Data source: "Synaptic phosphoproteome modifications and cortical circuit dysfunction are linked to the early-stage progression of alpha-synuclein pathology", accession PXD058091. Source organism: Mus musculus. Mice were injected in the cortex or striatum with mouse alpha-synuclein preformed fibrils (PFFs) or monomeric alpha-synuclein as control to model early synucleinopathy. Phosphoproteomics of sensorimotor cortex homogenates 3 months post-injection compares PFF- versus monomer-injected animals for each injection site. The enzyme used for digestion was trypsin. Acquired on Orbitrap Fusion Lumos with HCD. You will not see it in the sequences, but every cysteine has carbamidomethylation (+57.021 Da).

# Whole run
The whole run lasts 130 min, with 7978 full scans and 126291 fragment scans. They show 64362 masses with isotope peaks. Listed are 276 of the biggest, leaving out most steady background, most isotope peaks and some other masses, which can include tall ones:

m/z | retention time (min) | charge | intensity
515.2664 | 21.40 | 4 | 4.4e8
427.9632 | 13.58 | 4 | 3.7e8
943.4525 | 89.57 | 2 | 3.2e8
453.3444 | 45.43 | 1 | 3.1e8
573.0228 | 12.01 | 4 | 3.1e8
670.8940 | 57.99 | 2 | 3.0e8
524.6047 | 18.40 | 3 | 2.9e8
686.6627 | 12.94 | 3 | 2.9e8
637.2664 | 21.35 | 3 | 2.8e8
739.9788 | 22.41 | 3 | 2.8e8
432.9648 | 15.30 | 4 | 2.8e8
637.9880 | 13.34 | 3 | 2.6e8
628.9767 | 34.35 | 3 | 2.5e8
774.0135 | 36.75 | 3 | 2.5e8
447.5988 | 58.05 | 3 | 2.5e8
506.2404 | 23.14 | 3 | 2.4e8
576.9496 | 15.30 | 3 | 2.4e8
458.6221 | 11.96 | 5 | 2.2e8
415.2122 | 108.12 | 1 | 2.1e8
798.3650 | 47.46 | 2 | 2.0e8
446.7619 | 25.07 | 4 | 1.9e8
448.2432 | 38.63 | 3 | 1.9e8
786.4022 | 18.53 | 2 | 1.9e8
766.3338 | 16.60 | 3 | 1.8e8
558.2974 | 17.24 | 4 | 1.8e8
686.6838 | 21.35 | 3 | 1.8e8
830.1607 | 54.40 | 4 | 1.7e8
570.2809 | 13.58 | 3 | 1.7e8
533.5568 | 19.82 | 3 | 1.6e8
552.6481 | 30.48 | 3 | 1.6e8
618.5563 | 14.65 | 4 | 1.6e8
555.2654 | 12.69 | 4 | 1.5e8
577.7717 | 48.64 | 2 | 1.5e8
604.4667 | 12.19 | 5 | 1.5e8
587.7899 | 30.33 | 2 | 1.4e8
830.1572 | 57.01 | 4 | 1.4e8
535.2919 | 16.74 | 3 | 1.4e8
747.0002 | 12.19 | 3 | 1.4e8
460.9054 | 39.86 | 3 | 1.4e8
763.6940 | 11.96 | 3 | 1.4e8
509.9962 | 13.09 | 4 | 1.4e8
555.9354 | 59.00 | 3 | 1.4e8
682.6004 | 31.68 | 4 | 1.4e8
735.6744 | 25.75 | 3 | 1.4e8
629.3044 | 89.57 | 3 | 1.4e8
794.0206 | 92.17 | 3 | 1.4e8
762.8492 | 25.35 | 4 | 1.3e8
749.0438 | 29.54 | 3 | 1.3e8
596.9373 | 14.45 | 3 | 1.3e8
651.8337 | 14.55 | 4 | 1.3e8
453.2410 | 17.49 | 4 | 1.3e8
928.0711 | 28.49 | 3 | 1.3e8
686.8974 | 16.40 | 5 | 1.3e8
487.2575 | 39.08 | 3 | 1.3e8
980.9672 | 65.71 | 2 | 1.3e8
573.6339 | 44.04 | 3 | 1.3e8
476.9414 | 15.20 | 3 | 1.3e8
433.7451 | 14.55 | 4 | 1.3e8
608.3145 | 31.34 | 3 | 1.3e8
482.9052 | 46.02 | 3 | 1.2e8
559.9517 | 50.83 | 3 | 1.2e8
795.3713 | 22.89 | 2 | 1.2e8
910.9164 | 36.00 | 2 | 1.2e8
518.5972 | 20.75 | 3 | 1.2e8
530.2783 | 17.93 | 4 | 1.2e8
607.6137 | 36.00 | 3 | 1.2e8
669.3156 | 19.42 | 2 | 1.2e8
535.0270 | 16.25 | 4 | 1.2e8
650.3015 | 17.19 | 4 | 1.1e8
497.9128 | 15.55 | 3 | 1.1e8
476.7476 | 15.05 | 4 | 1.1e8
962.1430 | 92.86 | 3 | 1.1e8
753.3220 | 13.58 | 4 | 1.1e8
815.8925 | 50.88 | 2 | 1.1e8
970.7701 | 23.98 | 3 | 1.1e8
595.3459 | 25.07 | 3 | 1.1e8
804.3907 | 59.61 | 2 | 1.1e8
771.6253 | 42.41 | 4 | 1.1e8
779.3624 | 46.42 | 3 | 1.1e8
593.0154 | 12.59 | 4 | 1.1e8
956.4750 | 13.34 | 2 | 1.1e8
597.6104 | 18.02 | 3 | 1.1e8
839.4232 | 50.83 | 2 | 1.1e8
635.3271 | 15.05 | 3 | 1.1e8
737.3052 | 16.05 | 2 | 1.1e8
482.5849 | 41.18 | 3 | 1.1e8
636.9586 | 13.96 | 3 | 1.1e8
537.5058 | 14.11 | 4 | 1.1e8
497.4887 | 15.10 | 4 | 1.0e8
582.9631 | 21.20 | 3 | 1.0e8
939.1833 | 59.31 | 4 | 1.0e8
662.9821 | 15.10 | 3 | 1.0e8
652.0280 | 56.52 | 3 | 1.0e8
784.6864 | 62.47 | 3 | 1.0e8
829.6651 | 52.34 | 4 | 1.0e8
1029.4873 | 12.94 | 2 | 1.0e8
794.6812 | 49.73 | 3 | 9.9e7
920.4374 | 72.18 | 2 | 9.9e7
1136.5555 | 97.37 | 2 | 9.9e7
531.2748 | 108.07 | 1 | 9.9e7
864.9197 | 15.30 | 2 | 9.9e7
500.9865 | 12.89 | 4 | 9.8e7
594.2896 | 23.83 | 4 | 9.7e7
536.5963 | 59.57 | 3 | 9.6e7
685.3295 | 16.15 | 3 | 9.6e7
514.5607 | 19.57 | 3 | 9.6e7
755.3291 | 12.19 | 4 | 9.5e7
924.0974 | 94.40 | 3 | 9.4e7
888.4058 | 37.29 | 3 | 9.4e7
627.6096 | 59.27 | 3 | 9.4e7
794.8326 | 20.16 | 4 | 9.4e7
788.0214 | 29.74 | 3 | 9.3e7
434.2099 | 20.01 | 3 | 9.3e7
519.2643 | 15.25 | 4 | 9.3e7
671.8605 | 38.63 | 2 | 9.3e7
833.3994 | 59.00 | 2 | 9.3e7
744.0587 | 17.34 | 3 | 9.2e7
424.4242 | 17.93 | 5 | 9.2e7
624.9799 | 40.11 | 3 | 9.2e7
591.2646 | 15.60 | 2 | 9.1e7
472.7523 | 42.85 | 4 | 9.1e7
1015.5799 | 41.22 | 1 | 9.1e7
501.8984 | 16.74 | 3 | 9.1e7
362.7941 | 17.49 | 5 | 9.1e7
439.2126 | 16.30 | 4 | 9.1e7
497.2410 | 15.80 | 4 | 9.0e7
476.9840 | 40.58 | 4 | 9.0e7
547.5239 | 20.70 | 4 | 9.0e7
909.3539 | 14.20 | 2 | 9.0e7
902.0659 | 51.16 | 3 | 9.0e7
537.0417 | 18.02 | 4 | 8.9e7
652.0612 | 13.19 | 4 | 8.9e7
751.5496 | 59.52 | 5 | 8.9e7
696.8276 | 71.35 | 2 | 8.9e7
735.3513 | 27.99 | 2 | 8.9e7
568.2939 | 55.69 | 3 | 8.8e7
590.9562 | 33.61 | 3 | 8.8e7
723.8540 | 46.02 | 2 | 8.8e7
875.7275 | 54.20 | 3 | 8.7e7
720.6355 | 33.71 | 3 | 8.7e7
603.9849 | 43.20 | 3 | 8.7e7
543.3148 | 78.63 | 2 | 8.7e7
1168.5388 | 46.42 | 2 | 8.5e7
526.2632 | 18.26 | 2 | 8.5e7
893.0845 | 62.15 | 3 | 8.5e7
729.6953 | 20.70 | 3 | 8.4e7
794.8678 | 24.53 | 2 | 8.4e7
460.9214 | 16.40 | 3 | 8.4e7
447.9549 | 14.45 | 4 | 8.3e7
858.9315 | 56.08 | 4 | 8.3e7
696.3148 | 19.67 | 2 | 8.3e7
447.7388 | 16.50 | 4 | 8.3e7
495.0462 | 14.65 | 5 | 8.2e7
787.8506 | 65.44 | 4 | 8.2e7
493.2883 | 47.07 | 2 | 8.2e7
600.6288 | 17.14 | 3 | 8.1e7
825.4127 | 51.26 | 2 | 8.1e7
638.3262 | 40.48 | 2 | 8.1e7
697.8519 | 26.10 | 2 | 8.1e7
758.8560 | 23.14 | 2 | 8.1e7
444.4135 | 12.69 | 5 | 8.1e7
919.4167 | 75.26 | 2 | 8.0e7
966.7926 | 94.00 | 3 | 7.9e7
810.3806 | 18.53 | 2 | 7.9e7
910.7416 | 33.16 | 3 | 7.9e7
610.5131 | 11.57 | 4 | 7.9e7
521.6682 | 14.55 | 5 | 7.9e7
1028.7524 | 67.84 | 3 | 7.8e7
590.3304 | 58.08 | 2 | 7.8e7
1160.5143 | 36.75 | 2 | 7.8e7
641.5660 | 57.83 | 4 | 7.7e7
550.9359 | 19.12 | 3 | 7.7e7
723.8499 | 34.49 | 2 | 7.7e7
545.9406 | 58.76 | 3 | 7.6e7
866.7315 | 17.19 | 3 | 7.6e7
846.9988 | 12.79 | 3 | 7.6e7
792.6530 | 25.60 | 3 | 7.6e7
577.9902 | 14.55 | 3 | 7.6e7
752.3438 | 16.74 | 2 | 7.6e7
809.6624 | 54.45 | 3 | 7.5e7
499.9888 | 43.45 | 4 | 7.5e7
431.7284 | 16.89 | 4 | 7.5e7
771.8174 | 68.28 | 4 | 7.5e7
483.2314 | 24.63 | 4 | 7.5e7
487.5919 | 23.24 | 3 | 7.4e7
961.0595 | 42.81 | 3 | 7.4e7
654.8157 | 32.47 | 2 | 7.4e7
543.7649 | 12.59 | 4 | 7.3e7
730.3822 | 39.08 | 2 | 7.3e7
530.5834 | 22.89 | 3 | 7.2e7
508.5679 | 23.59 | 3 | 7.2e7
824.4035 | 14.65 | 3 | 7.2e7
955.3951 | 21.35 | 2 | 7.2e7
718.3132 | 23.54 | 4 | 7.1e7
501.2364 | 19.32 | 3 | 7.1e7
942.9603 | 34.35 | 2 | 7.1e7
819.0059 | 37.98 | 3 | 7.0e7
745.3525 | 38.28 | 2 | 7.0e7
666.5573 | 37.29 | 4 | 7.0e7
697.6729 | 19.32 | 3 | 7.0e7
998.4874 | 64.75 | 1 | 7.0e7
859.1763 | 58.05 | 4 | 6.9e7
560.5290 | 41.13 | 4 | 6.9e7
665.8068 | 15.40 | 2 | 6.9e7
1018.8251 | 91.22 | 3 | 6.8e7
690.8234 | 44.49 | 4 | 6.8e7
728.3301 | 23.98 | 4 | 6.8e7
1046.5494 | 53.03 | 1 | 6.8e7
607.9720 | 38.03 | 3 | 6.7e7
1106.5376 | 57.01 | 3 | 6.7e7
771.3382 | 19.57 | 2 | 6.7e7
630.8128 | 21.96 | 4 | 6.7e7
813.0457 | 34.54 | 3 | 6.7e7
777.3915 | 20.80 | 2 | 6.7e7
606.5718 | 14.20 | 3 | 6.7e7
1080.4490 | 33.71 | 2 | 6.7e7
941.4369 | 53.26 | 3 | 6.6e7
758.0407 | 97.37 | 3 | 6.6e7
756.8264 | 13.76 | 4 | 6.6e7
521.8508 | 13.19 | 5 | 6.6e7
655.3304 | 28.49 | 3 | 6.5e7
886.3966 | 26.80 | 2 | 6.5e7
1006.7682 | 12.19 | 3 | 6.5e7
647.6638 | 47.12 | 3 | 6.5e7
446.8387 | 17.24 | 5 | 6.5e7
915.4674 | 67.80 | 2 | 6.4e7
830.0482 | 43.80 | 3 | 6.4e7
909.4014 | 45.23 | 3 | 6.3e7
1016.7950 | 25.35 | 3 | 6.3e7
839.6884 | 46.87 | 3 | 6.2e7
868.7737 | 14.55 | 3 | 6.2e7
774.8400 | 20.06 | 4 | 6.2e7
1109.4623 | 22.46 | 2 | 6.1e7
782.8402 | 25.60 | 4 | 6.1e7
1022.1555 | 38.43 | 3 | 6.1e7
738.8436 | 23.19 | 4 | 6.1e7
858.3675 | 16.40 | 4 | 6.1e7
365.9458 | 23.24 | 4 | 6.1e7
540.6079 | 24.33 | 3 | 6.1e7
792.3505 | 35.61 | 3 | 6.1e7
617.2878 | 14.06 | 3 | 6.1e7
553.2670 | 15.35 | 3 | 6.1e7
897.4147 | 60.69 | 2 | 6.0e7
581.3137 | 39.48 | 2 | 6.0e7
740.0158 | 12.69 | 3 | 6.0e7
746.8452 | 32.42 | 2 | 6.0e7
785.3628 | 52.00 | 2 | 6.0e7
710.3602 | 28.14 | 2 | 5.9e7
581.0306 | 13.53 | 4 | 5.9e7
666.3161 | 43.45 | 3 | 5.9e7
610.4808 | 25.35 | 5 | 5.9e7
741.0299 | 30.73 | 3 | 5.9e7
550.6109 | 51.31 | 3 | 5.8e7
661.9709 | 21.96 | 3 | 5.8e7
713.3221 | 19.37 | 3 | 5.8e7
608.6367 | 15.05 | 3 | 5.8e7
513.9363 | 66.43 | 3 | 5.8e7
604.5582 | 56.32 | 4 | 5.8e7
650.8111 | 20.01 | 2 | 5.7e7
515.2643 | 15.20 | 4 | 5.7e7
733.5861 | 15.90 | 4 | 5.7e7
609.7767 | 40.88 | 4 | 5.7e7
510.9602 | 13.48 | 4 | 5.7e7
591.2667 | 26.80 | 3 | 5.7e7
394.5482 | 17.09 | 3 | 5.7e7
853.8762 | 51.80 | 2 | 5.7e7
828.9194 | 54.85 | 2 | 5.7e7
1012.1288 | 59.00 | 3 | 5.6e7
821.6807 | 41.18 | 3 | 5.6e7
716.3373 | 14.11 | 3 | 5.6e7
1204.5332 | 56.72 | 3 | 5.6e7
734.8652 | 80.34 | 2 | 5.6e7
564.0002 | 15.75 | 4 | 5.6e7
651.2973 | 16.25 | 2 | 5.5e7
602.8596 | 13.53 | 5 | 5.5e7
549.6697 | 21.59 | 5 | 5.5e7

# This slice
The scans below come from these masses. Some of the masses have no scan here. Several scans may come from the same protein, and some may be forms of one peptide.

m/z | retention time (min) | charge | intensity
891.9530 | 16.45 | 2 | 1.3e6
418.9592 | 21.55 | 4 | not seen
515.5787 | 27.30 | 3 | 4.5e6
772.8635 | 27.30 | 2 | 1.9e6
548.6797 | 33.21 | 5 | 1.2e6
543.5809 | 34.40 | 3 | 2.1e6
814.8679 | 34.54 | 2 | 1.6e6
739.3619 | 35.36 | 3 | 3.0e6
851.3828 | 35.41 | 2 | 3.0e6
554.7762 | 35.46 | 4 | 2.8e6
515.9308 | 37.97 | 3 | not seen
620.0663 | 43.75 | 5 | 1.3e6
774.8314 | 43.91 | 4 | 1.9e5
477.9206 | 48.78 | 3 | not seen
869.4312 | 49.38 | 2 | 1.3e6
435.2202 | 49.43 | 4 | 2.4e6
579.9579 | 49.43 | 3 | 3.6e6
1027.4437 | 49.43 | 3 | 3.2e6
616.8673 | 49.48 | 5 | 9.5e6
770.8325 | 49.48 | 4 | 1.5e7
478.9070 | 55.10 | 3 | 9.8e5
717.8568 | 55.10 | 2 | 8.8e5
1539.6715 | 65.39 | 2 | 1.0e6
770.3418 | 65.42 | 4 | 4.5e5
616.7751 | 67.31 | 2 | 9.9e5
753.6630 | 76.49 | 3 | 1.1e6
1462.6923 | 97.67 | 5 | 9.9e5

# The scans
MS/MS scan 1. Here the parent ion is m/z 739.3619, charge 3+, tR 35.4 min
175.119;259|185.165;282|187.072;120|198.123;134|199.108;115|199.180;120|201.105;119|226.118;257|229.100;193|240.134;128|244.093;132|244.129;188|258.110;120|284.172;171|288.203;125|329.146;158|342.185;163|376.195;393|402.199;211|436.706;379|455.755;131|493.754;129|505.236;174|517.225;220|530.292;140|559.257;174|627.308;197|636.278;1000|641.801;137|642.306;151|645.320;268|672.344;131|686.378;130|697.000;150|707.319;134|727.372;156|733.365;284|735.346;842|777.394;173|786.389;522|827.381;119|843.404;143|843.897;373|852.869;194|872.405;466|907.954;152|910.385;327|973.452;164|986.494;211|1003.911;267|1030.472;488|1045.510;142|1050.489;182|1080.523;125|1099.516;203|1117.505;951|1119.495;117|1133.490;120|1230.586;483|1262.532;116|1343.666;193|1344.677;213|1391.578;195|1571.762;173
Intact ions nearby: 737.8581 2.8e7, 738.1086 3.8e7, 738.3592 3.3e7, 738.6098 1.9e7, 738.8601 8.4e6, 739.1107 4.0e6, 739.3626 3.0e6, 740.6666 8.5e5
Interpretation: KSADKDPMLLSGTHVMEGSGR (strong)
From: Calcium-transporting ATPase (Atp2b3, Q0VF55)
Labelled peaks:
mz,ion
636.278,y6
1117.505,y11
735.346,y7
786.389,y15++
1030.472,y10
1230.586,y12
872.405,y8
376.195,y4
436.706,y8++
843.897,y16++
733.365,p-H2O+++
645.320,b6
175.119,y1
1344.677,b13
986.494,b9
402.199,b4
627.308,b6-H2O
229.100,int(PM)
1343.666,y13
244.129,int(DK)
505.236,y5
559.257,y11++
1571.762,y15
973.452,y9
342.185,int(PML)
907.954,y17++
530.292,b5
198.123,b2-H2O
672.344,y13++
493.754,b9++
187.072,int(AD)
201.105,int(PM-CO)
199.108,b2-NH3

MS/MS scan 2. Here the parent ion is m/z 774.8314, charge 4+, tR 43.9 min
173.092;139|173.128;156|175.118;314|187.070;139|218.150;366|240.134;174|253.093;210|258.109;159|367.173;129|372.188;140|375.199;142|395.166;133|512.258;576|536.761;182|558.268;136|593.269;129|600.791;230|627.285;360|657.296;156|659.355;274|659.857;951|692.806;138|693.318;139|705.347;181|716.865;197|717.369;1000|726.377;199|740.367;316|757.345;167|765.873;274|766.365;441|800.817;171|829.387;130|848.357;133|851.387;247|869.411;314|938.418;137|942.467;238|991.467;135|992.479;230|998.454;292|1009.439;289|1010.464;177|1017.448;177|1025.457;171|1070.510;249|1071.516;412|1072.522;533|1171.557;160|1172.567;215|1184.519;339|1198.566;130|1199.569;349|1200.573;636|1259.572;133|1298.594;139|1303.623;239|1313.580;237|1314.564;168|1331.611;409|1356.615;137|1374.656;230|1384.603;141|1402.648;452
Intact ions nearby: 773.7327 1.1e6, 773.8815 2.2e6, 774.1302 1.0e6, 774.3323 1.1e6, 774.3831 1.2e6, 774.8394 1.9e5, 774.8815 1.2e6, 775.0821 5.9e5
Interpretation: EAGHGPGKDEM[Oxidation]TDEELAEGEEEIDHAER (strong)
From: Calcium-transporting ATPase (Atp2b3, Q0VF55)
Labelled peaks:
mz,ion
512.258,y4
627.285,y5
1184.519,y10
740.367,y6
175.118,y1
869.411,y7
998.454,y8
1314.564,y23-NH3++
258.109,b3
375.199,y3
1384.603,y12
173.092,a2
692.806,y12++
395.166,b4
367.173,a4

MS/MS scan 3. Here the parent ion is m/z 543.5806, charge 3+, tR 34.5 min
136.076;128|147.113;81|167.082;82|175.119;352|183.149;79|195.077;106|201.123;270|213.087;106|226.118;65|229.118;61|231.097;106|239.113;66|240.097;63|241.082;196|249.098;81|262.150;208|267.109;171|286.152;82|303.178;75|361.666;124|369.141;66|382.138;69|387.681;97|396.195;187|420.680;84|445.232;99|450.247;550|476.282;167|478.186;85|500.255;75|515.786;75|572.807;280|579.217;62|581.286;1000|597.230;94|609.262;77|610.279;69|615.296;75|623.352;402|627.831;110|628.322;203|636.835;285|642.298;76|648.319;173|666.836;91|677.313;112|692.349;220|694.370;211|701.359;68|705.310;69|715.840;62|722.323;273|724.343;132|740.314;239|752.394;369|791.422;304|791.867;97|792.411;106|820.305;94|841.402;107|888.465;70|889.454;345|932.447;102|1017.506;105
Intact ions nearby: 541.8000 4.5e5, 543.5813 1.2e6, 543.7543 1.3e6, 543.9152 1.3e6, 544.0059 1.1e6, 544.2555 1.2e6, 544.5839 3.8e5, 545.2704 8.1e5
Interpretation: EEQNRT[Phospho]PLMFQR (very strong)
From: Voltage-dependent P/Q-type calcium channel subunit alpha-1A (Cacna1a, P97445)
Labelled peaks:
mz,ion
581.286,y4
450.247,y3
175.119,y1
791.422,y6
636.835,y10-H3PO4++
572.807,y9-H3PO4++
694.370,y5
241.082,b2-H2O
677.313,y10-NH3++
231.097,a2
820.305,b6-H2O
286.152,y2-NH3
515.786,y8-H3PO4++
303.178,y2
701.359,y11-H3PO4++
369.141,b3-H2O

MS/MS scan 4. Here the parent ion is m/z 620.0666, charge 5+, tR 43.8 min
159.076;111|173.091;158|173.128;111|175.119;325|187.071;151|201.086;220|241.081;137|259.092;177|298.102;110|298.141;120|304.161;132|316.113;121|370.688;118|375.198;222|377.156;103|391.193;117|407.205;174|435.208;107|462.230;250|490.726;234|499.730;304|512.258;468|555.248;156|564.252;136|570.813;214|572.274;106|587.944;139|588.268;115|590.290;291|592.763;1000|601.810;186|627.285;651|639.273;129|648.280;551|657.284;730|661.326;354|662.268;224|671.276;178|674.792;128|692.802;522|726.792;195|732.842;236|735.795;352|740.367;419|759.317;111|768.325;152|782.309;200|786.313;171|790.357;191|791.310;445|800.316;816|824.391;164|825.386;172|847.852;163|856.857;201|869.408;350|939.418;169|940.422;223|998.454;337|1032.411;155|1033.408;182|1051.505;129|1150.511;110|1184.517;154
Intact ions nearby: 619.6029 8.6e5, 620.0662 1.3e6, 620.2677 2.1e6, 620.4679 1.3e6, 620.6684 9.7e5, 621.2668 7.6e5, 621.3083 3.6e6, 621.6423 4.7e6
Same neutral mass as scan 2, at another charge and at about the same time. Shared peaks include that scan's y3, y4, y5, y6, y7, y8, y10 and y12++.
Interpretation: EAGHGPGKDEM[Oxidation]TDEELAEGEEEIDHAER (very strong)
From: Calcium-transporting ATPase (Atp2b3, Q0VF55)
Labelled peaks:
mz,ion
592.763,y10++
800.316,b15++
657.284,y11++
627.285,y5
648.280,y11-H2O++
692.802,y12++
512.258,y4
791.310,b15-H2O++
740.367,y6
735.795,b14++
869.408,y7
998.454,y8
175.119,y1
499.730,y8++
490.726,y8-H2O++
662.268,b13-H2O++
375.198,y3
201.086,b2
856.857,b16++
726.792,b14-H2O++
671.276,b13++
259.092,int(EE)
786.313,b22+++
847.852,b16-H2O++
173.091,a2
555.248,y9-H2O++
1184.517,y10
187.071,int(EG)
241.081,int(EE-H2O)
564.252,y9++
304.161,y2
316.113,int(EGE)
370.688,y6++
159.076,int(EG-CO)
298.102,int(EGE-H2O)
435.208,y7++
377.156,b4-H2O

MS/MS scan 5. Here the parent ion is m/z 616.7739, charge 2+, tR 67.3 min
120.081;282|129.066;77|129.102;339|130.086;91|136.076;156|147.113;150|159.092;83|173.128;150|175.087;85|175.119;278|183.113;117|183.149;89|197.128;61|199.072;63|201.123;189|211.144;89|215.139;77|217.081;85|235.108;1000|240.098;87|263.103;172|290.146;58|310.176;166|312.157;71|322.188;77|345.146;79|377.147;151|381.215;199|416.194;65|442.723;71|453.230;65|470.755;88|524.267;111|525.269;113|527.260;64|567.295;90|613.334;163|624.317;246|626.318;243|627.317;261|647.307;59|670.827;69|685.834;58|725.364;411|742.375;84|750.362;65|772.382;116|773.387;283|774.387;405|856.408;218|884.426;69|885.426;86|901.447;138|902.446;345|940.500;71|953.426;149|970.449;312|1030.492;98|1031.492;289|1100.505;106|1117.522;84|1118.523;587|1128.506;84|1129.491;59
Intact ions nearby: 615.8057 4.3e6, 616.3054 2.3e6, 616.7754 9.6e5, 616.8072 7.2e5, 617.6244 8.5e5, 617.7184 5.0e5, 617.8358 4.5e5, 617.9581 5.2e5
Interpretation: DFNMTGWAYK (very strong)
From: Protein phosphatase 1H (Ppm1h, Q3UYC0)
Labelled peaks:
mz,ion
235.108,a2
725.364,y6
129.102,y1-H2O
970.449,y8
120.081,imm F
624.317,y5
856.408,y7
381.215,y3
263.103,b2
310.176,y2
136.076,imm Y
377.147,b3
147.113,y1
953.426,y8-NH3
130.086,y1-NH3
567.295,y4
1117.522,y9
159.092,imm W
416.194,int(TGWA)

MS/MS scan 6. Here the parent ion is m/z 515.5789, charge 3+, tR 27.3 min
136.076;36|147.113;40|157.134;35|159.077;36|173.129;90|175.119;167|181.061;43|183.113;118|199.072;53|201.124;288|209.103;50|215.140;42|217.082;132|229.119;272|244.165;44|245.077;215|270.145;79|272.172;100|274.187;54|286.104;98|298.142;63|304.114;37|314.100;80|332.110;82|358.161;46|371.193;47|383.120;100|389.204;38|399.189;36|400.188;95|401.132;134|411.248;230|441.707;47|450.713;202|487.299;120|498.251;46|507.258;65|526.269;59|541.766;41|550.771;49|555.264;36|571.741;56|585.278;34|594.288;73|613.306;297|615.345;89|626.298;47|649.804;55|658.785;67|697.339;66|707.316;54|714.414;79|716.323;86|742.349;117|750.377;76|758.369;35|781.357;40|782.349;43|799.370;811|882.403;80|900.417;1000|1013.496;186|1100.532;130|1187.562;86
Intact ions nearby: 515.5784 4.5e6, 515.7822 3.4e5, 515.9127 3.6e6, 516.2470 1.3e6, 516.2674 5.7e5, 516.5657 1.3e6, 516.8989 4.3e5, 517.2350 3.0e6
Interpretation: IDESSLTGESDHVR (very strong)
From: Calcium-transporting ATPase (Atp2b3, Q0VF55)
Labelled peaks:
mz,ion
900.417,y8
799.370,y7
613.306,y5
201.124,a2
229.119,b2
411.248,y3
245.077,int(DE)
450.713,y8++
1013.496,y9
175.119,y1
217.082,int(ES)
1100.532,y10
742.349,y6
286.104,int(ESS-H2O)
400.188,y7++
1187.562,y11
716.323,y13++
332.110,int(DES)
882.403,y8-H2O
314.100,int(DES-H2O)
594.288,y11++
507.258,y9++
526.269,y4
649.804,y12-H2O++
274.187,y2
707.316,y13-H2O++
199.072,int(ES-H2O)
550.771,y10++
441.707,y8-H2O++
498.251,y9-H2O++
358.161,b3
782.349,y7-NH3
215.140,int(LT)
541.766,y10-H2O++
781.357,y7-H2O
389.204,int(SSLT)
304.114,int(ESS)
159.077,int(TG)
585.278,y11-H2O++
Further peaks fit a co-eluting peptide: HALLEADVAAHQDR, charge 3, m/z 515.93; its peaks: b2 209.103, y4 555.264, y5 626.298, y6 697.339, b7 750.377

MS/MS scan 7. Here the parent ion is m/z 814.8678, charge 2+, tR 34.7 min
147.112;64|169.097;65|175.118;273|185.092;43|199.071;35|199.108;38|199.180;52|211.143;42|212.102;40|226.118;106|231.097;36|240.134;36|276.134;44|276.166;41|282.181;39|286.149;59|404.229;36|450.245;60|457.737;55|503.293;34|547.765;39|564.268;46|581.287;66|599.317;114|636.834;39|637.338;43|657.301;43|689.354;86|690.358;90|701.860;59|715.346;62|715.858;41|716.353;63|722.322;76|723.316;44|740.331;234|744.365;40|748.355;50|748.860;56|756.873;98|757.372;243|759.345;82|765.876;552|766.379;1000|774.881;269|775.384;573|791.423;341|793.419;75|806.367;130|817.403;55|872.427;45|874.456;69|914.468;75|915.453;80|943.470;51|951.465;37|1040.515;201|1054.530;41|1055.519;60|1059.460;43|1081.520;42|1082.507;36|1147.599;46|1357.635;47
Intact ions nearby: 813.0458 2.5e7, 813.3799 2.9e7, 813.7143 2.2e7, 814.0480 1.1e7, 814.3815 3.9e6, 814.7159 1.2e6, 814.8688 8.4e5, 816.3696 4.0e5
Same neutral mass as scan 3, at another charge and at about the same time. The peaks in common include scan 3's y1, y3, y4 and y6.
Interpretation: EEQNRT[Phospho]PLMFQR (very strong)
From: Voltage-dependent P/Q-type calcium channel subunit alpha-1A (Cacna1a, P97445)
Labelled peaks:
mz,ion
766.379,p-H3PO4++ M+1
765.876,p-H3PO4++
791.423,y6
175.118,y1
740.331,b6-H3PO4
874.456,y7-H3PO4
581.287,y4
450.245,y3
286.149,y2-NH3
637.338,y10-H3PO4++ M+1
657.301,b5
1081.520,b9-H3PO4
636.834,y10-H3PO4++
231.097,a2

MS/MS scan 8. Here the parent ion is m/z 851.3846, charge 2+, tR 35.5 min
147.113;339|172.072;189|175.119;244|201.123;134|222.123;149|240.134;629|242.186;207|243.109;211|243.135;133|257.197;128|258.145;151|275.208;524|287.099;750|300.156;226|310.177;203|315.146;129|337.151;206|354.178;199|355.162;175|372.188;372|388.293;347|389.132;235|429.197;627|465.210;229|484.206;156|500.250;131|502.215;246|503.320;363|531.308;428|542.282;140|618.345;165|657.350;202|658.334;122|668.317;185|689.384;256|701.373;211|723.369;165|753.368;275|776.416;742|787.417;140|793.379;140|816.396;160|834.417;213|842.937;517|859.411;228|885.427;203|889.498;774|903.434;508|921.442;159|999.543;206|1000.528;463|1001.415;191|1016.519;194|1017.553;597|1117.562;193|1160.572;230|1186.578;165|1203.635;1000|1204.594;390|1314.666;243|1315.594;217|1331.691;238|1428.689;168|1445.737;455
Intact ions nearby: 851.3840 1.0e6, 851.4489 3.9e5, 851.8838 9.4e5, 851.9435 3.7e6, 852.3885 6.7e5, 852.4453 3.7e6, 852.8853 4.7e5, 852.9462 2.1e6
Interpretation: GNDLSTISDT[Phospho]SPMKR (very weak) / GNDLSTIS[Phospho]DTSPMKR (very weak) / GNDLSTISDTS[Phospho]PMKR (very weak)
Localization is not certain.
From: Voltage-dependent P/Q-type calcium channel subunit alpha-1A (Cacna1a, P97445)
Labelled peaks (best match):
mz,ion
287.099,b3
903.434,y8-H3PO4
531.308,y4
1204.594,y11-H3PO4
175.119,y1
701.373,y6-H3PO4
1016.519,y9-H3PO4
1117.562,y10-H3PO4
1001.415,y8
172.072,b2
618.345,y5
816.396,y7-H3PO4
Further peaks fit a co-eluting peptide: EKNQWQLSADDLKK, charge 2, m/z 851.94; its peaks: y1 147.113, b2 258.145, y2 275.208, b3 372.188, y3 388.293, b4 500.250, y4 503.320, y6 689.384, y7 776.416, y8 889.498, y9 1017.553, y10 1203.635, b11 1315.594, y11 1331.691, y12 1445.737

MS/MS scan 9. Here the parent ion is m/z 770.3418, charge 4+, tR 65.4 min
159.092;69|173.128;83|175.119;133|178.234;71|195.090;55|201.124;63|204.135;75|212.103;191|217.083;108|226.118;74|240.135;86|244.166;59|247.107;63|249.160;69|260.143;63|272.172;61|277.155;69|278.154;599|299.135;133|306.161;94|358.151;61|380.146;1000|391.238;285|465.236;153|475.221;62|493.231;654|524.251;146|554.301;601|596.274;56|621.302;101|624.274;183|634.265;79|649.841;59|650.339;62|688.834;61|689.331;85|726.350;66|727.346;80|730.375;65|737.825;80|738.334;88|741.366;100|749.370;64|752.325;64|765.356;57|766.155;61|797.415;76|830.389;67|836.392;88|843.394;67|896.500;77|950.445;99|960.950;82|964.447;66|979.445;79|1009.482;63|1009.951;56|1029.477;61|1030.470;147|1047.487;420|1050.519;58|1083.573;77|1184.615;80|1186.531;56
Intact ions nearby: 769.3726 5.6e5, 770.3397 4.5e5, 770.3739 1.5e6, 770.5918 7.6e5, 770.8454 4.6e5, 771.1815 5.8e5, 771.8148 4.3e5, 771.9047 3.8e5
Interpretation: TGTWS[Phospho]PERGPPIDMPNSQPNSQSVEMR (weak) / T[Phospho]GTWSPERGPPIDMPNSQPNSQSVEMR (very weak) / TGT[Phospho]WSPERGPPIDMPNSQPNSQSVEMR (very weak)
Localization is not certain.
From: Voltage-dependent P/Q-type calcium channel subunit alpha-1A (Cacna1a, P97445)
Labelled peaks (best match):
mz,ion
1047.487,y9
1030.470,y9-NH3
524.251,y9++
175.119,y1
621.302,y5
950.445,y8
306.161,y2
836.392,y7
689.331,b13-H3PO4++ M+1
737.825,b13++
159.092,imm W
749.370,y6
688.834,b13-H3PO4++
1029.477,y9-H2O

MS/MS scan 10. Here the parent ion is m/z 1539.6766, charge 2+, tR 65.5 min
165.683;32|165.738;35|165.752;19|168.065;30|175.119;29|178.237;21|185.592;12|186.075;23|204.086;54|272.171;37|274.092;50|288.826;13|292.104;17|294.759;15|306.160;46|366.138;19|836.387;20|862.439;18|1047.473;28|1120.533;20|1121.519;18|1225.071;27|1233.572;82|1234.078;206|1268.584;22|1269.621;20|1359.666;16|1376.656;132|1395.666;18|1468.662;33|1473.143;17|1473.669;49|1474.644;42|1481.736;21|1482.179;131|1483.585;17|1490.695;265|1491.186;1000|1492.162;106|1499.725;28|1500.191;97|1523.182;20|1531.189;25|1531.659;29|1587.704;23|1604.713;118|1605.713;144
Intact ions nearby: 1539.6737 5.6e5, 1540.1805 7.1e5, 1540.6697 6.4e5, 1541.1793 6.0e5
Interpretation: TGTWS[Phospho]PERGPPIDMPNSQPNSQSVEMR (weak) / T[Phospho]GTWSPERGPPIDMPNSQPNSQSVEMR (very weak) / TGT[Phospho]WSPERGPPIDMPNSQPNSQSVEMR (very weak)
Localization is not certain.
From: Voltage-dependent P/Q-type calcium channel subunit alpha-1A (Cacna1a, P97445)
Labelled peaks (best match):
mz,ion
1490.695,p-H3PO4++
1234.078,y22++ M+1
1605.713,y14 M+1
1376.656,b13-H3PO4
1604.713,y14
1233.572,y22++
1473.669,y13
306.160,y2
1474.644,b13
175.119,y1
1047.473,y9
1225.071,y22-NH3++
1531.189,p-NH3++
1587.704,y14-NH3
1120.533,y20++
836.387,y7

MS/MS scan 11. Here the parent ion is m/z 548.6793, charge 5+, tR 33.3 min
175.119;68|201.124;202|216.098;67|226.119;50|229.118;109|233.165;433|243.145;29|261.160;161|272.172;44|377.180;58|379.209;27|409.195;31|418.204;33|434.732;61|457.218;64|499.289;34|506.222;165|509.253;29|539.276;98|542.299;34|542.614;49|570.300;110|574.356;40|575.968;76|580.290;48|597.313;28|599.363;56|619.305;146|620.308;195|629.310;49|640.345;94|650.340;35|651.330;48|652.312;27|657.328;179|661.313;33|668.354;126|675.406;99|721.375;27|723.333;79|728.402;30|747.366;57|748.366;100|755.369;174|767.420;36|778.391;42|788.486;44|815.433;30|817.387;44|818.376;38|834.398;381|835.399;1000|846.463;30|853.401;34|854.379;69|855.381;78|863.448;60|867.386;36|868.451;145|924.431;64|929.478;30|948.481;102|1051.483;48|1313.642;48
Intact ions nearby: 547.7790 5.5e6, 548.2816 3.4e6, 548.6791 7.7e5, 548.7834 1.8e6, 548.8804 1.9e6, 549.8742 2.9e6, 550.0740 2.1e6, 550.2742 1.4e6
Interpretation: QIHFAAVSCGLNKPGTENSEAQKPR (very strong)
From: Inactive phospholipase C-like protein 2 (Plcl2, Q8K394)
Labelled peaks:
mz,ion
657.328,y12++
668.354,b6
575.968,y16+++
175.119,y1
863.448,y16++
599.363,y5
629.310,y17+++
1313.642,y12
651.330,b6-NH3
580.290,y10++
272.172,y2
778.391,y14++
767.420,b7
650.340,b6-H2O
728.402,y6
815.433,y7
929.478,y8
509.253,b4-NH3
597.313,b5
721.375,y13++
379.209,b3
Further peaks fit a co-eluting peptide: FLSQIESDR, charge 2, m/z 547.78; its peaks: b2 261.160, y3 377.180, y4 506.222, y5 619.305, y6 747.366, y7 834.398

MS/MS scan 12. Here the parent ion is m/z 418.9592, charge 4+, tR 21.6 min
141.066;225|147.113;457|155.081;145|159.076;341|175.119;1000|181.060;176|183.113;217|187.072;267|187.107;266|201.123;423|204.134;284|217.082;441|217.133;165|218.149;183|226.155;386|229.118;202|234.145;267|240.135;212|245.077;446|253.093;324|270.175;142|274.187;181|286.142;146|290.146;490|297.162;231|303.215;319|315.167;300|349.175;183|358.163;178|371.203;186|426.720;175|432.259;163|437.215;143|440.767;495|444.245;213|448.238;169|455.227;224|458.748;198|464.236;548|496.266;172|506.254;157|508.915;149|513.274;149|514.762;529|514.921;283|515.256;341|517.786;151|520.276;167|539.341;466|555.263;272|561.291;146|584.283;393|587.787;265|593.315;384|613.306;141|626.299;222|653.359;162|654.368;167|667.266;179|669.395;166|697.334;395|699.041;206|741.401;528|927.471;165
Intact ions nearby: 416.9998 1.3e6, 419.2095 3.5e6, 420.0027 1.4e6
Relative to scan 6, the neutral mass is about 128.09 Da heavier. Recurring here: that scan's b2 and b3. Shifted by that mass: scan 6's y1 to 303.215 (y2 here), y3 to 539.341 (y4 here), y4 to 654.368 (y5 here), y5 to 741.401 (y6 here), y7 to 927.471 (y8 here).
Interpretation: IDESSLTGESDHVRK (very strong)
From: Calcium-transporting ATPase (Atp2b3, Q0VF55)
Labelled peaks:
mz,ion
464.236,y8++
514.762,y9++
741.401,y6
539.341,y4
147.113,y1
201.123,a2
303.215,y2
455.227,y8-H2O++
229.118,b2
371.203,y6++
358.163,b3
426.720,y7-H2O++
654.368,y5
927.471,y8
506.254,y9-NH3++
270.175,y4++

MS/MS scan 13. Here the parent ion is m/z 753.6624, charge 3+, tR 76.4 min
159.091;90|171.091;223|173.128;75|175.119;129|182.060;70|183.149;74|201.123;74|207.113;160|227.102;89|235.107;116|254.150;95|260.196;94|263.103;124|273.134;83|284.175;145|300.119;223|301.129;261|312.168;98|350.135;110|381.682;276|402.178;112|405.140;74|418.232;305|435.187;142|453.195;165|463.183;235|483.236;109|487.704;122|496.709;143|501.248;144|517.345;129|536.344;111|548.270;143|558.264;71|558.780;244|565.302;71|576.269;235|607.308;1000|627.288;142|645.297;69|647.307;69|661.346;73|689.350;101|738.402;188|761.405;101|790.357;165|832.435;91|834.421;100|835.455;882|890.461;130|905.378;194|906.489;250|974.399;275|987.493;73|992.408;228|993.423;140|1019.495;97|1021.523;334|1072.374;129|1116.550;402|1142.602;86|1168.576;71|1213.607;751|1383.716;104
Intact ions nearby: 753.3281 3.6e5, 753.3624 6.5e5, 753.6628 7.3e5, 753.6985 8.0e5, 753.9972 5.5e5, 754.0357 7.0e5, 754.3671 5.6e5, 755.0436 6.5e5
Interpretation: no confident match

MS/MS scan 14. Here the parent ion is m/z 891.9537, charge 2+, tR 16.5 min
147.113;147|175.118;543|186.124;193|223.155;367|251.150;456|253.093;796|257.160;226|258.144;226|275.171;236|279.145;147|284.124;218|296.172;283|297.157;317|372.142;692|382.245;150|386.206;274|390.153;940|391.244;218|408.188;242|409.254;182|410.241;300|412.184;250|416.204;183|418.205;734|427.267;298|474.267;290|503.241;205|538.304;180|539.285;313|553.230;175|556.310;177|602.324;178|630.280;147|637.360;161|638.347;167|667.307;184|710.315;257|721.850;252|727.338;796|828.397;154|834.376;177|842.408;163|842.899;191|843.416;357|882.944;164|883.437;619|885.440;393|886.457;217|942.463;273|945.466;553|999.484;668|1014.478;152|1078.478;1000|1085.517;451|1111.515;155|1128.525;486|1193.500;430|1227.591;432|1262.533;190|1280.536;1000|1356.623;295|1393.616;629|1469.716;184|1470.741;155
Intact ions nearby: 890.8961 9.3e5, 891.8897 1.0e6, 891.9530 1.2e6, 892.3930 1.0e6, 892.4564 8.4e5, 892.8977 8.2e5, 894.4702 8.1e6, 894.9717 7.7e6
Interpretation: QGKLEVEGGPGEQAQQK (very strong)
From: Transcription elongation factor A protein-like 5 (Tceal5, Q8CCT4)
Labelled peaks:
mz,ion
999.484,y10
883.437,p-NH3++
1128.525,y11
1227.591,y12
885.440,y8
297.157,b3-NH3
539.285,b5-NH3
410.241,b4-NH3
427.267,b4
474.267,y4
296.172,b3-H2O
386.206,y3-NH3
942.463,y9
412.184,int(PGEQ)
275.171,y2
257.160,y2-H2O
258.144,y2-NH3
284.124,int(PGE)
1469.716,y14
409.254,b4-H2O
602.324,y5
556.310,b5
638.347,b6-NH3
882.944,p-H2O++
637.360,b6-H2O
147.113,y1

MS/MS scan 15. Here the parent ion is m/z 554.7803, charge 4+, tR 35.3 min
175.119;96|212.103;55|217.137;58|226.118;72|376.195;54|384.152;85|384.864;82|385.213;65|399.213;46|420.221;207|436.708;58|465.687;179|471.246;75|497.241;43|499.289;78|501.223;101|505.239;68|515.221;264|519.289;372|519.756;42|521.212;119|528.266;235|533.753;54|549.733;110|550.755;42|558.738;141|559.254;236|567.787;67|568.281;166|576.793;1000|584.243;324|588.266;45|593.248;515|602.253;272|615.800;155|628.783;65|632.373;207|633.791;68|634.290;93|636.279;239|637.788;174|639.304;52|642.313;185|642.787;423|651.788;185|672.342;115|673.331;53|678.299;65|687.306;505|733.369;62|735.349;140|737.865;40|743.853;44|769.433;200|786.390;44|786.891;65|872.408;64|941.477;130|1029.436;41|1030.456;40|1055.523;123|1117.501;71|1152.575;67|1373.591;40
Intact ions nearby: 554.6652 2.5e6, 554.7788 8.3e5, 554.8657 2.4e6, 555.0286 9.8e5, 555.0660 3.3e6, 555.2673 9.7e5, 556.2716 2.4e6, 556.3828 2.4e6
The same neutral mass as scan 1, in a different charge state and at about the same time. The peaks in common include scan 1's y6, y7, y8, y8++, y11, y11++, y13++ and y15++.
Interpretation: KSADKDPMLLSGTHVMEGSGR (strong)
From: Calcium-transporting ATPase (Atp2b3, Q0VF55)
Labelled peaks:
mz,ion
636.279,y6
559.254,y11++
615.800,y12++
735.349,y7
672.342,y13++
175.119,y1
1117.501,y11
505.239,y5
786.891,y15++ M+1
872.408,y8
436.708,y8++
376.195,y4
786.390,y15++
737.865,y14++
Further peaks fit a co-eluting peptide: TMHGHDHNVSSVAIMPNGDHIVSASR, charge 5, m/z 554.67; its peaks: y4 420.221, y5 519.289, y6 632.373, y7 769.433, y9 941.477, b9 1029.436, y10 1055.523, y11 1152.575

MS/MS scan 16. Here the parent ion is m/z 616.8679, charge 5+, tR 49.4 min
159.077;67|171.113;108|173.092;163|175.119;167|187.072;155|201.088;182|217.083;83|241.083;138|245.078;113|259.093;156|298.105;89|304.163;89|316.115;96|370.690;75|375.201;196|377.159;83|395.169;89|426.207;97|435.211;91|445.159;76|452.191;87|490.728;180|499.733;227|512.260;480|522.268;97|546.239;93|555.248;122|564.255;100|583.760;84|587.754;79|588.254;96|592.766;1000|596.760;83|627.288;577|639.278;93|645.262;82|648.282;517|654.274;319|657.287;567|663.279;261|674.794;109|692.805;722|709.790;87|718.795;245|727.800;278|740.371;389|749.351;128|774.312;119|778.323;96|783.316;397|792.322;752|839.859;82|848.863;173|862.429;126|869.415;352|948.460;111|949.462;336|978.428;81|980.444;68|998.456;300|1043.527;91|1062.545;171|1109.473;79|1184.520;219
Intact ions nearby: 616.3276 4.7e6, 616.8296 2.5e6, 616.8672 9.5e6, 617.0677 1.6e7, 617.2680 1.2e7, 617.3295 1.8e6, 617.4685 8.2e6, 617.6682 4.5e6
Against scan 2, this peptide measures about 15.99 Da lighter. Shared peaks include that scan's y3, y4, y5, y6, y7, y8, y10 and y12++.
Interpretation: EAGHGPGKDEMTDEELAEGEEEIDHAER (very strong)
From: Calcium-transporting ATPase (Atp2b3, Q0VF55)
Labelled peaks:
mz,ion
592.766,y10++
792.322,b15++
692.805,y12++
627.288,y5
657.287,y11++
648.282,y11-H2O++
512.260,y4
783.316,b15-H2O++
740.371,y6
869.415,y7
654.274,b13-H2O++
998.456,y8
727.800,b14++
663.279,b13++
718.795,b14-H2O++
499.733,y8++
1184.520,y10
375.201,y3
201.088,b2
490.728,y8-H2O++
848.863,b16++
175.119,y1
173.092,a2
259.093,int(EE)
187.072,int(EG)
241.083,int(EE-H2O)
749.351,y13++
245.078,int(DE)
564.255,y9++
426.207,y7-H2O++
316.115,int(EGE)
588.254,b7-H2O
546.239,b11-H2O++
435.211,y7++
395.169,b4
304.163,y2
298.105,int(EGE-H2O)
452.191,b5
583.760,y10-H2O++
217.083,int(TD)
377.159,b4-H2O
596.760,b12-H2O++
839.859,b16-H2O++
978.428,b10
1109.473,b11
445.159,int(EGEE)
370.690,y6++
980.444,y8-H2O
159.077,int(EG-CO)

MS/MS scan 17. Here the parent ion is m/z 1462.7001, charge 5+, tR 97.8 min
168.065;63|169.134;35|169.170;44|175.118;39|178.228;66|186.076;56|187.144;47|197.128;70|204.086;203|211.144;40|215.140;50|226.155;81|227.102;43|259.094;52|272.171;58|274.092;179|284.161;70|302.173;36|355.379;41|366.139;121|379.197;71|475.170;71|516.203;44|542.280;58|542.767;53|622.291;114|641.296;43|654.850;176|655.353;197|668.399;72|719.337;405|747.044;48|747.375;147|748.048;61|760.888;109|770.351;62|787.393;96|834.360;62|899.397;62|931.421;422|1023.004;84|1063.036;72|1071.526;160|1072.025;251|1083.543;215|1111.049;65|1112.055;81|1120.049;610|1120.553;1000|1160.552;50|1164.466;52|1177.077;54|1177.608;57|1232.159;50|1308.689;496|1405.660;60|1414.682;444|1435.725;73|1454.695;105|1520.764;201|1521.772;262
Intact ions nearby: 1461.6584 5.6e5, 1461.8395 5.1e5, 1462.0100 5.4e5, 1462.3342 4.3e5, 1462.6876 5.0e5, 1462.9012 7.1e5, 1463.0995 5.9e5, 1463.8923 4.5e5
Interpretation: not identified

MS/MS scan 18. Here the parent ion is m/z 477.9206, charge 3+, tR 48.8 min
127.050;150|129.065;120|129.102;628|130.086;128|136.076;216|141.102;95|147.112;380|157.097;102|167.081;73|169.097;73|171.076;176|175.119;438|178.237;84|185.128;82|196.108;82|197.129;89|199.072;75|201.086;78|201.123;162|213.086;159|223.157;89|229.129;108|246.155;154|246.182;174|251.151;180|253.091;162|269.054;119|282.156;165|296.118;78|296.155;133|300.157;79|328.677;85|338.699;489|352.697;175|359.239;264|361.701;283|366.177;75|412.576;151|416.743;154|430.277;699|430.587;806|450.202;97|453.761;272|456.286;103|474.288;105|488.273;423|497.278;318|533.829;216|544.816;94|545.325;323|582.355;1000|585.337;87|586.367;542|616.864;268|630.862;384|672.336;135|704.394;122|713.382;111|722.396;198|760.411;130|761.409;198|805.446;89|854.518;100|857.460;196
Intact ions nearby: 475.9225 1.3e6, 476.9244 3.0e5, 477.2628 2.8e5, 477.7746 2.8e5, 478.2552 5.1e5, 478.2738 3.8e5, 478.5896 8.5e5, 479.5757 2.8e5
Interpretation: TS[Phospho]PGRGPLGVALAR (strong)
From: Inactive phospholipase C-like protein 2 (Plcl2, Q8K394)
Labelled peaks:
mz,ion
582.355,y12++
430.277,y4
586.367,y6
175.119,y1
488.273,b11-H3PO4++
616.864,y13-H3PO4++
359.239,y3
533.829,y11++
171.076,b2-H3PO4
246.155,y2
269.054,b2
229.129,y2-NH3
544.816,b12-H3PO4++

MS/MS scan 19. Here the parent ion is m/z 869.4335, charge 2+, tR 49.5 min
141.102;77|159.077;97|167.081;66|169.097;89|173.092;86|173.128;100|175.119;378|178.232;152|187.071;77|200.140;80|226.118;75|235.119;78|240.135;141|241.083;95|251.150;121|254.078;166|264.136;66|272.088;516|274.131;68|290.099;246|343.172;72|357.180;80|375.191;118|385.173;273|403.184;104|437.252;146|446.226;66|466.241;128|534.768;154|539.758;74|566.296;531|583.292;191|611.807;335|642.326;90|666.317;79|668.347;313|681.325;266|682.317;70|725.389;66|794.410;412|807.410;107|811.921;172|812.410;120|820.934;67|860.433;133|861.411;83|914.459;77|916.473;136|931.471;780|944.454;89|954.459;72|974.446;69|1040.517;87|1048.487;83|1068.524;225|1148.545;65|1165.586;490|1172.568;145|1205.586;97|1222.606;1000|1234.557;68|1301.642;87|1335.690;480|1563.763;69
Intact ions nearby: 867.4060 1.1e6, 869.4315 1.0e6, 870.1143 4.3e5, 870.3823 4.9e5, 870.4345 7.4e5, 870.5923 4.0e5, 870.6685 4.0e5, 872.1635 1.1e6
Interpretation: DSSILGPHHLDEYVR (very strong)
From: Voltage-dependent P/Q-type calcium channel subunit alpha-1A (Cacna1a, P97445)
Labelled peaks:
mz,ion
1222.606,y10
931.471,y7
566.296,y4
272.088,b3-H2O
1165.586,y9
1335.690,y11
794.410,y6
175.119,y1
611.807,y10++
668.347,y11++
385.173,b4-H2O
681.325,y5
290.099,b3
1068.524,y8
583.292,y9++
811.921,y14++
534.768,y8++
437.252,y3
1172.568,b11
916.473,a9
860.433,p-H2O++
466.241,y7++
251.150,int(HL)
375.191,a4
807.410,b8
403.184,b4
1205.586,y10-NH3
944.454,b9
235.119,int(PH)
1563.763,b14
1148.545,y9-NH3

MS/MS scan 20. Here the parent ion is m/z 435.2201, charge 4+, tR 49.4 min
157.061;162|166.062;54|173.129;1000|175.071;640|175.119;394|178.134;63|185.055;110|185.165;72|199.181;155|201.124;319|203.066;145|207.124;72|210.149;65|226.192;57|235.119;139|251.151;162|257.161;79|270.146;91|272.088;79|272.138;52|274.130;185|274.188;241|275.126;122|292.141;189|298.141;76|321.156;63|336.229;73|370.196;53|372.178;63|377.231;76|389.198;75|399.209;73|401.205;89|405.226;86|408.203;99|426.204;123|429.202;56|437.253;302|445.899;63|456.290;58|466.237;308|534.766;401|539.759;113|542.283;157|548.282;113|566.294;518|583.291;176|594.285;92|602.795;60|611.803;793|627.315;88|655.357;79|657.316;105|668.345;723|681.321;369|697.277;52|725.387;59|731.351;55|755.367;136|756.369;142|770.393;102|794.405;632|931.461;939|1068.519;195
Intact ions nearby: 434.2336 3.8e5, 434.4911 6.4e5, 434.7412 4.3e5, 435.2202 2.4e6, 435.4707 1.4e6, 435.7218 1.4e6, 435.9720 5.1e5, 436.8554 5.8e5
Same neutral mass as scan 19, at another charge and at about the same time. Recurring here: that scan's y6, y7, y7++, y8, y8++, y9++, y10++ and y11++.
Interpretation: DSSILGPHHLDEYVR (very strong)
From: Voltage-dependent P/Q-type calcium channel subunit alpha-1A (Cacna1a, P97445)
Labelled peaks:
mz,ion
173.129,int(SI-CO)
931.461,y7
611.803,y10++
668.345,y11++
175.071,a2
794.405,y6
566.294,y4
534.766,y8++
175.119,y1
681.321,y5
201.124,int(SI)
466.237,y7++
437.253,y3
274.188,y2
1068.519,y8
292.141,int(GPH)
583.291,y9++
251.151,int(HL)
203.066,b2
235.119,int(PH)
275.126,int(HH)
548.282,y4-H2O
185.055,b2-H2O
408.203,y10+++
405.226,int(LGPH)
272.088,b3-H2O
257.161,y2-NH3
389.198,y9+++
207.124,int(PH-CO)
445.899,y11+++
372.178,int(PHH)
602.795,y10-H2O++
429.202,int(GPHH)

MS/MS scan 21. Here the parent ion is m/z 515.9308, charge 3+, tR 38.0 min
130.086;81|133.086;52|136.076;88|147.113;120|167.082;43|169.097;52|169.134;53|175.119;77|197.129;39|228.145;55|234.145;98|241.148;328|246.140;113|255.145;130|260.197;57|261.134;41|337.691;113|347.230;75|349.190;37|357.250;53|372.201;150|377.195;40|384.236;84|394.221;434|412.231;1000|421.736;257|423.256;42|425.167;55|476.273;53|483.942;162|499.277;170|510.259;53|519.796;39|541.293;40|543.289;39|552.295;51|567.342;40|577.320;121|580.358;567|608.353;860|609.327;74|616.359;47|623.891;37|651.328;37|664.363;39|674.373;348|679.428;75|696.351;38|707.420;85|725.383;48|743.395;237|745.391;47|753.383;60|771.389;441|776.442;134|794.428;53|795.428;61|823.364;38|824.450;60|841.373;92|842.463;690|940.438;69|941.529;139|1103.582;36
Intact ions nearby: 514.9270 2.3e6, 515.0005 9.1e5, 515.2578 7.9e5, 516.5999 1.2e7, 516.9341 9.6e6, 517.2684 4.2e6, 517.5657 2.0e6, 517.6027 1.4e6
Interpretation: KQDGAVAMEMQPLK (strong)
From: Calcium-transporting ATPase (Atp2b3, Q0VF55)
Labelled peaks:
mz,ion
147.113,y1
130.086,y1-NH3
260.197,y2
510.259,p-NH3+++
357.250,y3
745.391,y6

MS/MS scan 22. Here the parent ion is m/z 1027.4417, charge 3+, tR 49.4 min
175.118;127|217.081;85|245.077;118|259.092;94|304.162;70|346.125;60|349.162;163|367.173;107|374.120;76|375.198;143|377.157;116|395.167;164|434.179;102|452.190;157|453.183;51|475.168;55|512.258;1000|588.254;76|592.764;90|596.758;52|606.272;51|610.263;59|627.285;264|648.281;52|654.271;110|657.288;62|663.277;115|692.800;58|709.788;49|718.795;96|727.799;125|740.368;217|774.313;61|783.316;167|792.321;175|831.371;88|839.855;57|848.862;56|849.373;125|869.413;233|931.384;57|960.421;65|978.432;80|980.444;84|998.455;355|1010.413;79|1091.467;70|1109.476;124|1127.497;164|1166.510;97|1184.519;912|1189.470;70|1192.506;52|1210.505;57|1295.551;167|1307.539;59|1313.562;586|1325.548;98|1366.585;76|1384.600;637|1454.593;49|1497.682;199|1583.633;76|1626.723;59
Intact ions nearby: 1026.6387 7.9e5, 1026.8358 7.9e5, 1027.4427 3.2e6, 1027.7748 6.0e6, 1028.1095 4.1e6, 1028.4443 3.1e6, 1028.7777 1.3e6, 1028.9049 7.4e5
Same neutral mass as scan 16, at another charge and at about the same time. The peaks in common include that scan's y5, y6, y7, y8, y10, y10++, y11++ and y12++.
Interpretation: EAGHGPGKDEMTDEELAEGEEEIDHAER (very strong)
From: Calcium-transporting ATPase (Atp2b3, Q0VF55)
Labelled peaks:
mz,ion
512.258,y4
1184.519,y10
1384.600,y12
1313.562,y11
998.455,y8
627.285,y5
869.413,y7
740.368,y6
1497.682,y13
792.321,b15++
783.316,b15-H2O++
1295.551,y11-H2O
395.167,b4
1127.497,y9
349.162,int(GHGP)
452.190,b5
375.198,y3
175.118,y1
727.799,b14++
1109.476,b11
245.077,int(DE)
377.157,b4-H2O
663.277,b13++
654.271,b13-H2O++
367.173,a4
434.179,b5-H2O
1325.548,b13
1166.510,y10-H2O
718.795,b14-H2O++
259.092,int(EE)
592.764,y10++
831.371,b9-H2O
217.081,int(TD)
980.444,y8-H2O
978.432,b10
374.120,int(DEE)
588.254,b7-H2O
1583.633,b15
1366.585,y12-H2O
1091.467,b11-H2O
304.162,y2
960.421,b10-H2O
657.288,y11++
346.125,int(TDE)
1626.723,y14
610.263,y5-NH3
1307.539,b13-H2O
692.800,y12++
1210.505,b12
839.855,b16-H2O++
848.862,b16++
475.168,int(TDEE)
596.758,b12-H2O++
1192.506,b12-H2O
648.281,y11-H2O++
606.272,b7
1454.593,b14

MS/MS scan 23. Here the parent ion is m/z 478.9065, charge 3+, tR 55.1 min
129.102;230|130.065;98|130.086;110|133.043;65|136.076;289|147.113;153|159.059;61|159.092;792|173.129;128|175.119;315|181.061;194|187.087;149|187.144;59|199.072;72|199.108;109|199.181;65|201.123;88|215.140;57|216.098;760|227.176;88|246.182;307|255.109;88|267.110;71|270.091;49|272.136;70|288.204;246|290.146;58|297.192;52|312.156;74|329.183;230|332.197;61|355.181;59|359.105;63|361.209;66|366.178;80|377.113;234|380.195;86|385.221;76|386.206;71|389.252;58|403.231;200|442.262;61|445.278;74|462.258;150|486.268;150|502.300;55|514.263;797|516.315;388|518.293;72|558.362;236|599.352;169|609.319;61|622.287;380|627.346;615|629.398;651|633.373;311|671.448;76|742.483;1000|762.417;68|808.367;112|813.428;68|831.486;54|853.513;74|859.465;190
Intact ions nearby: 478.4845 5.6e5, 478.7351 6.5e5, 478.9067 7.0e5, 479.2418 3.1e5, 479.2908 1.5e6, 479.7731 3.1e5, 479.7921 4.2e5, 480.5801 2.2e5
Interpretation: DRLELWCTDVK (very strong)
From: 26S proteasome non-ATPase regulatory subunit 13 (Psmd13, Q9WVJ2)
Labelled peaks:
mz,ion
514.263,b4
159.092,imm W
627.346,b5
622.287,y5
246.182,y2
377.113,int(CTD)
129.102,y1-H2O
599.352,a5
147.113,y1
486.268,a4
462.258,y4
808.367,y6
130.086,y1-NH3
255.109,b2-NH3
385.221,b3
272.136,b2
813.428,b6
361.209,y3
133.043,imm C(cam)
359.105,int(CTD-H2O)
Further peaks fit a co-eluting peptide: SQLLILDR, charge 2, m/z 479.29; its peaks: y1 175.119, b2 216.098, y2 290.146, b3 329.183, y3 403.231, y4 516.315, y5 629.398, y6 742.483

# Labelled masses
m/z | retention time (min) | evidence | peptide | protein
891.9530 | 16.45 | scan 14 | QGKLEVEGGPGEQAQQK | Tceal5
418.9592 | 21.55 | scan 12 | IDESSLTGESDHVRK | Atp2b3
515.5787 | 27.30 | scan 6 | IDESSLTGESDHVR | Atp2b3
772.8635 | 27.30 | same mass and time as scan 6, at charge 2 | IDESSLTGESDHVR | Atp2b3
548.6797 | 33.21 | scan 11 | QIHFAAVSCGLNKPGTENSEAQKPR | Plcl2
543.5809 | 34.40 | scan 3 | EEQNRT[Phospho]PLMFQR | Cacna1a
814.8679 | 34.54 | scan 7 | EEQNRT[Phospho]PLMFQR | Cacna1a
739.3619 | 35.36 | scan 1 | KSADKDPMLLSGTHVMEGSGR | Atp2b3
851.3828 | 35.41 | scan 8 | GNDLSTISDT[Phospho]SPMKR (site uncertain) | Cacna1a
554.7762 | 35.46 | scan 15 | KSADKDPMLLSGTHVMEGSGR | Atp2b3
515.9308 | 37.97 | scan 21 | KQDGAVAMEMQPLK | Atp2b3
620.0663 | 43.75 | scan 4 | EAGHGPGKDEM[Oxidation]TDEELAEGEEEIDHAER | Atp2b3
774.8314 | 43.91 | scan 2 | EAGHGPGKDEM[Oxidation]TDEELAEGEEEIDHAER | Atp2b3
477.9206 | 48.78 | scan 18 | TS[Phospho]PGRGPLGVALAR | Plcl2
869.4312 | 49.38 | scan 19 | DSSILGPHHLDEYVR | Cacna1a
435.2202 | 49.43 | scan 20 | DSSILGPHHLDEYVR | Cacna1a
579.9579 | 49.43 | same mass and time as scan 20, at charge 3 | DSSILGPHHLDEYVR | Cacna1a
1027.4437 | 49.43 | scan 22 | EAGHGPGKDEMTDEELAEGEEEIDHAER | Atp2b3
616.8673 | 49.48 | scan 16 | EAGHGPGKDEMTDEELAEGEEEIDHAER | Atp2b3
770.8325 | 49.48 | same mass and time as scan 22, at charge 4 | EAGHGPGKDEMTDEELAEGEEEIDHAER | Atp2b3
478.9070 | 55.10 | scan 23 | DRLELWCTDVK | Psmd13
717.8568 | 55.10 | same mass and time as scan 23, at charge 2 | DRLELWCTDVK | Psmd13
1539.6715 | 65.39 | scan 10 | TGTWS[Phospho]PERGPPIDMPNSQPNSQSVEMR (site uncertain) | Cacna1a
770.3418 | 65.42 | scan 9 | TGTWS[Phospho]PERGPPIDMPNSQPNSQSVEMR (site uncertain) | Cacna1a
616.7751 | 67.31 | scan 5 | DFNMTGWAYK | Ppm1h
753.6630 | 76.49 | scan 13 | unlabelled | -
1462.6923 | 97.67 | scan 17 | unlabelled | -

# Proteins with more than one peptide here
- Scans 1, 2, 4, 6, 12, 15, 16, 21 and 22: 5 peptides of Calcium-transporting ATPase (Atp2b3, Q0VF55). These scans cover residues 239-273, 322-335 and 1068-1095 of its 1220 residues.
- Scans 3, 7, 8, 9, 10, 19 and 20: 4 peptides of Voltage-dependent P/Q-type calcium channel subunit alpha-1A (Cacna1a, P97445). These scans cover residues 1771-1785, 1930-1941, 1994-2020 and 2061-2075 of its 2368 residues.
- Scans 11 and 18: 2 peptides of Inactive phospholipase C-like protein 2 (Plcl2, Q8K394). These scans cover residues 71-84 and 1088-1112 of its 1128 residues.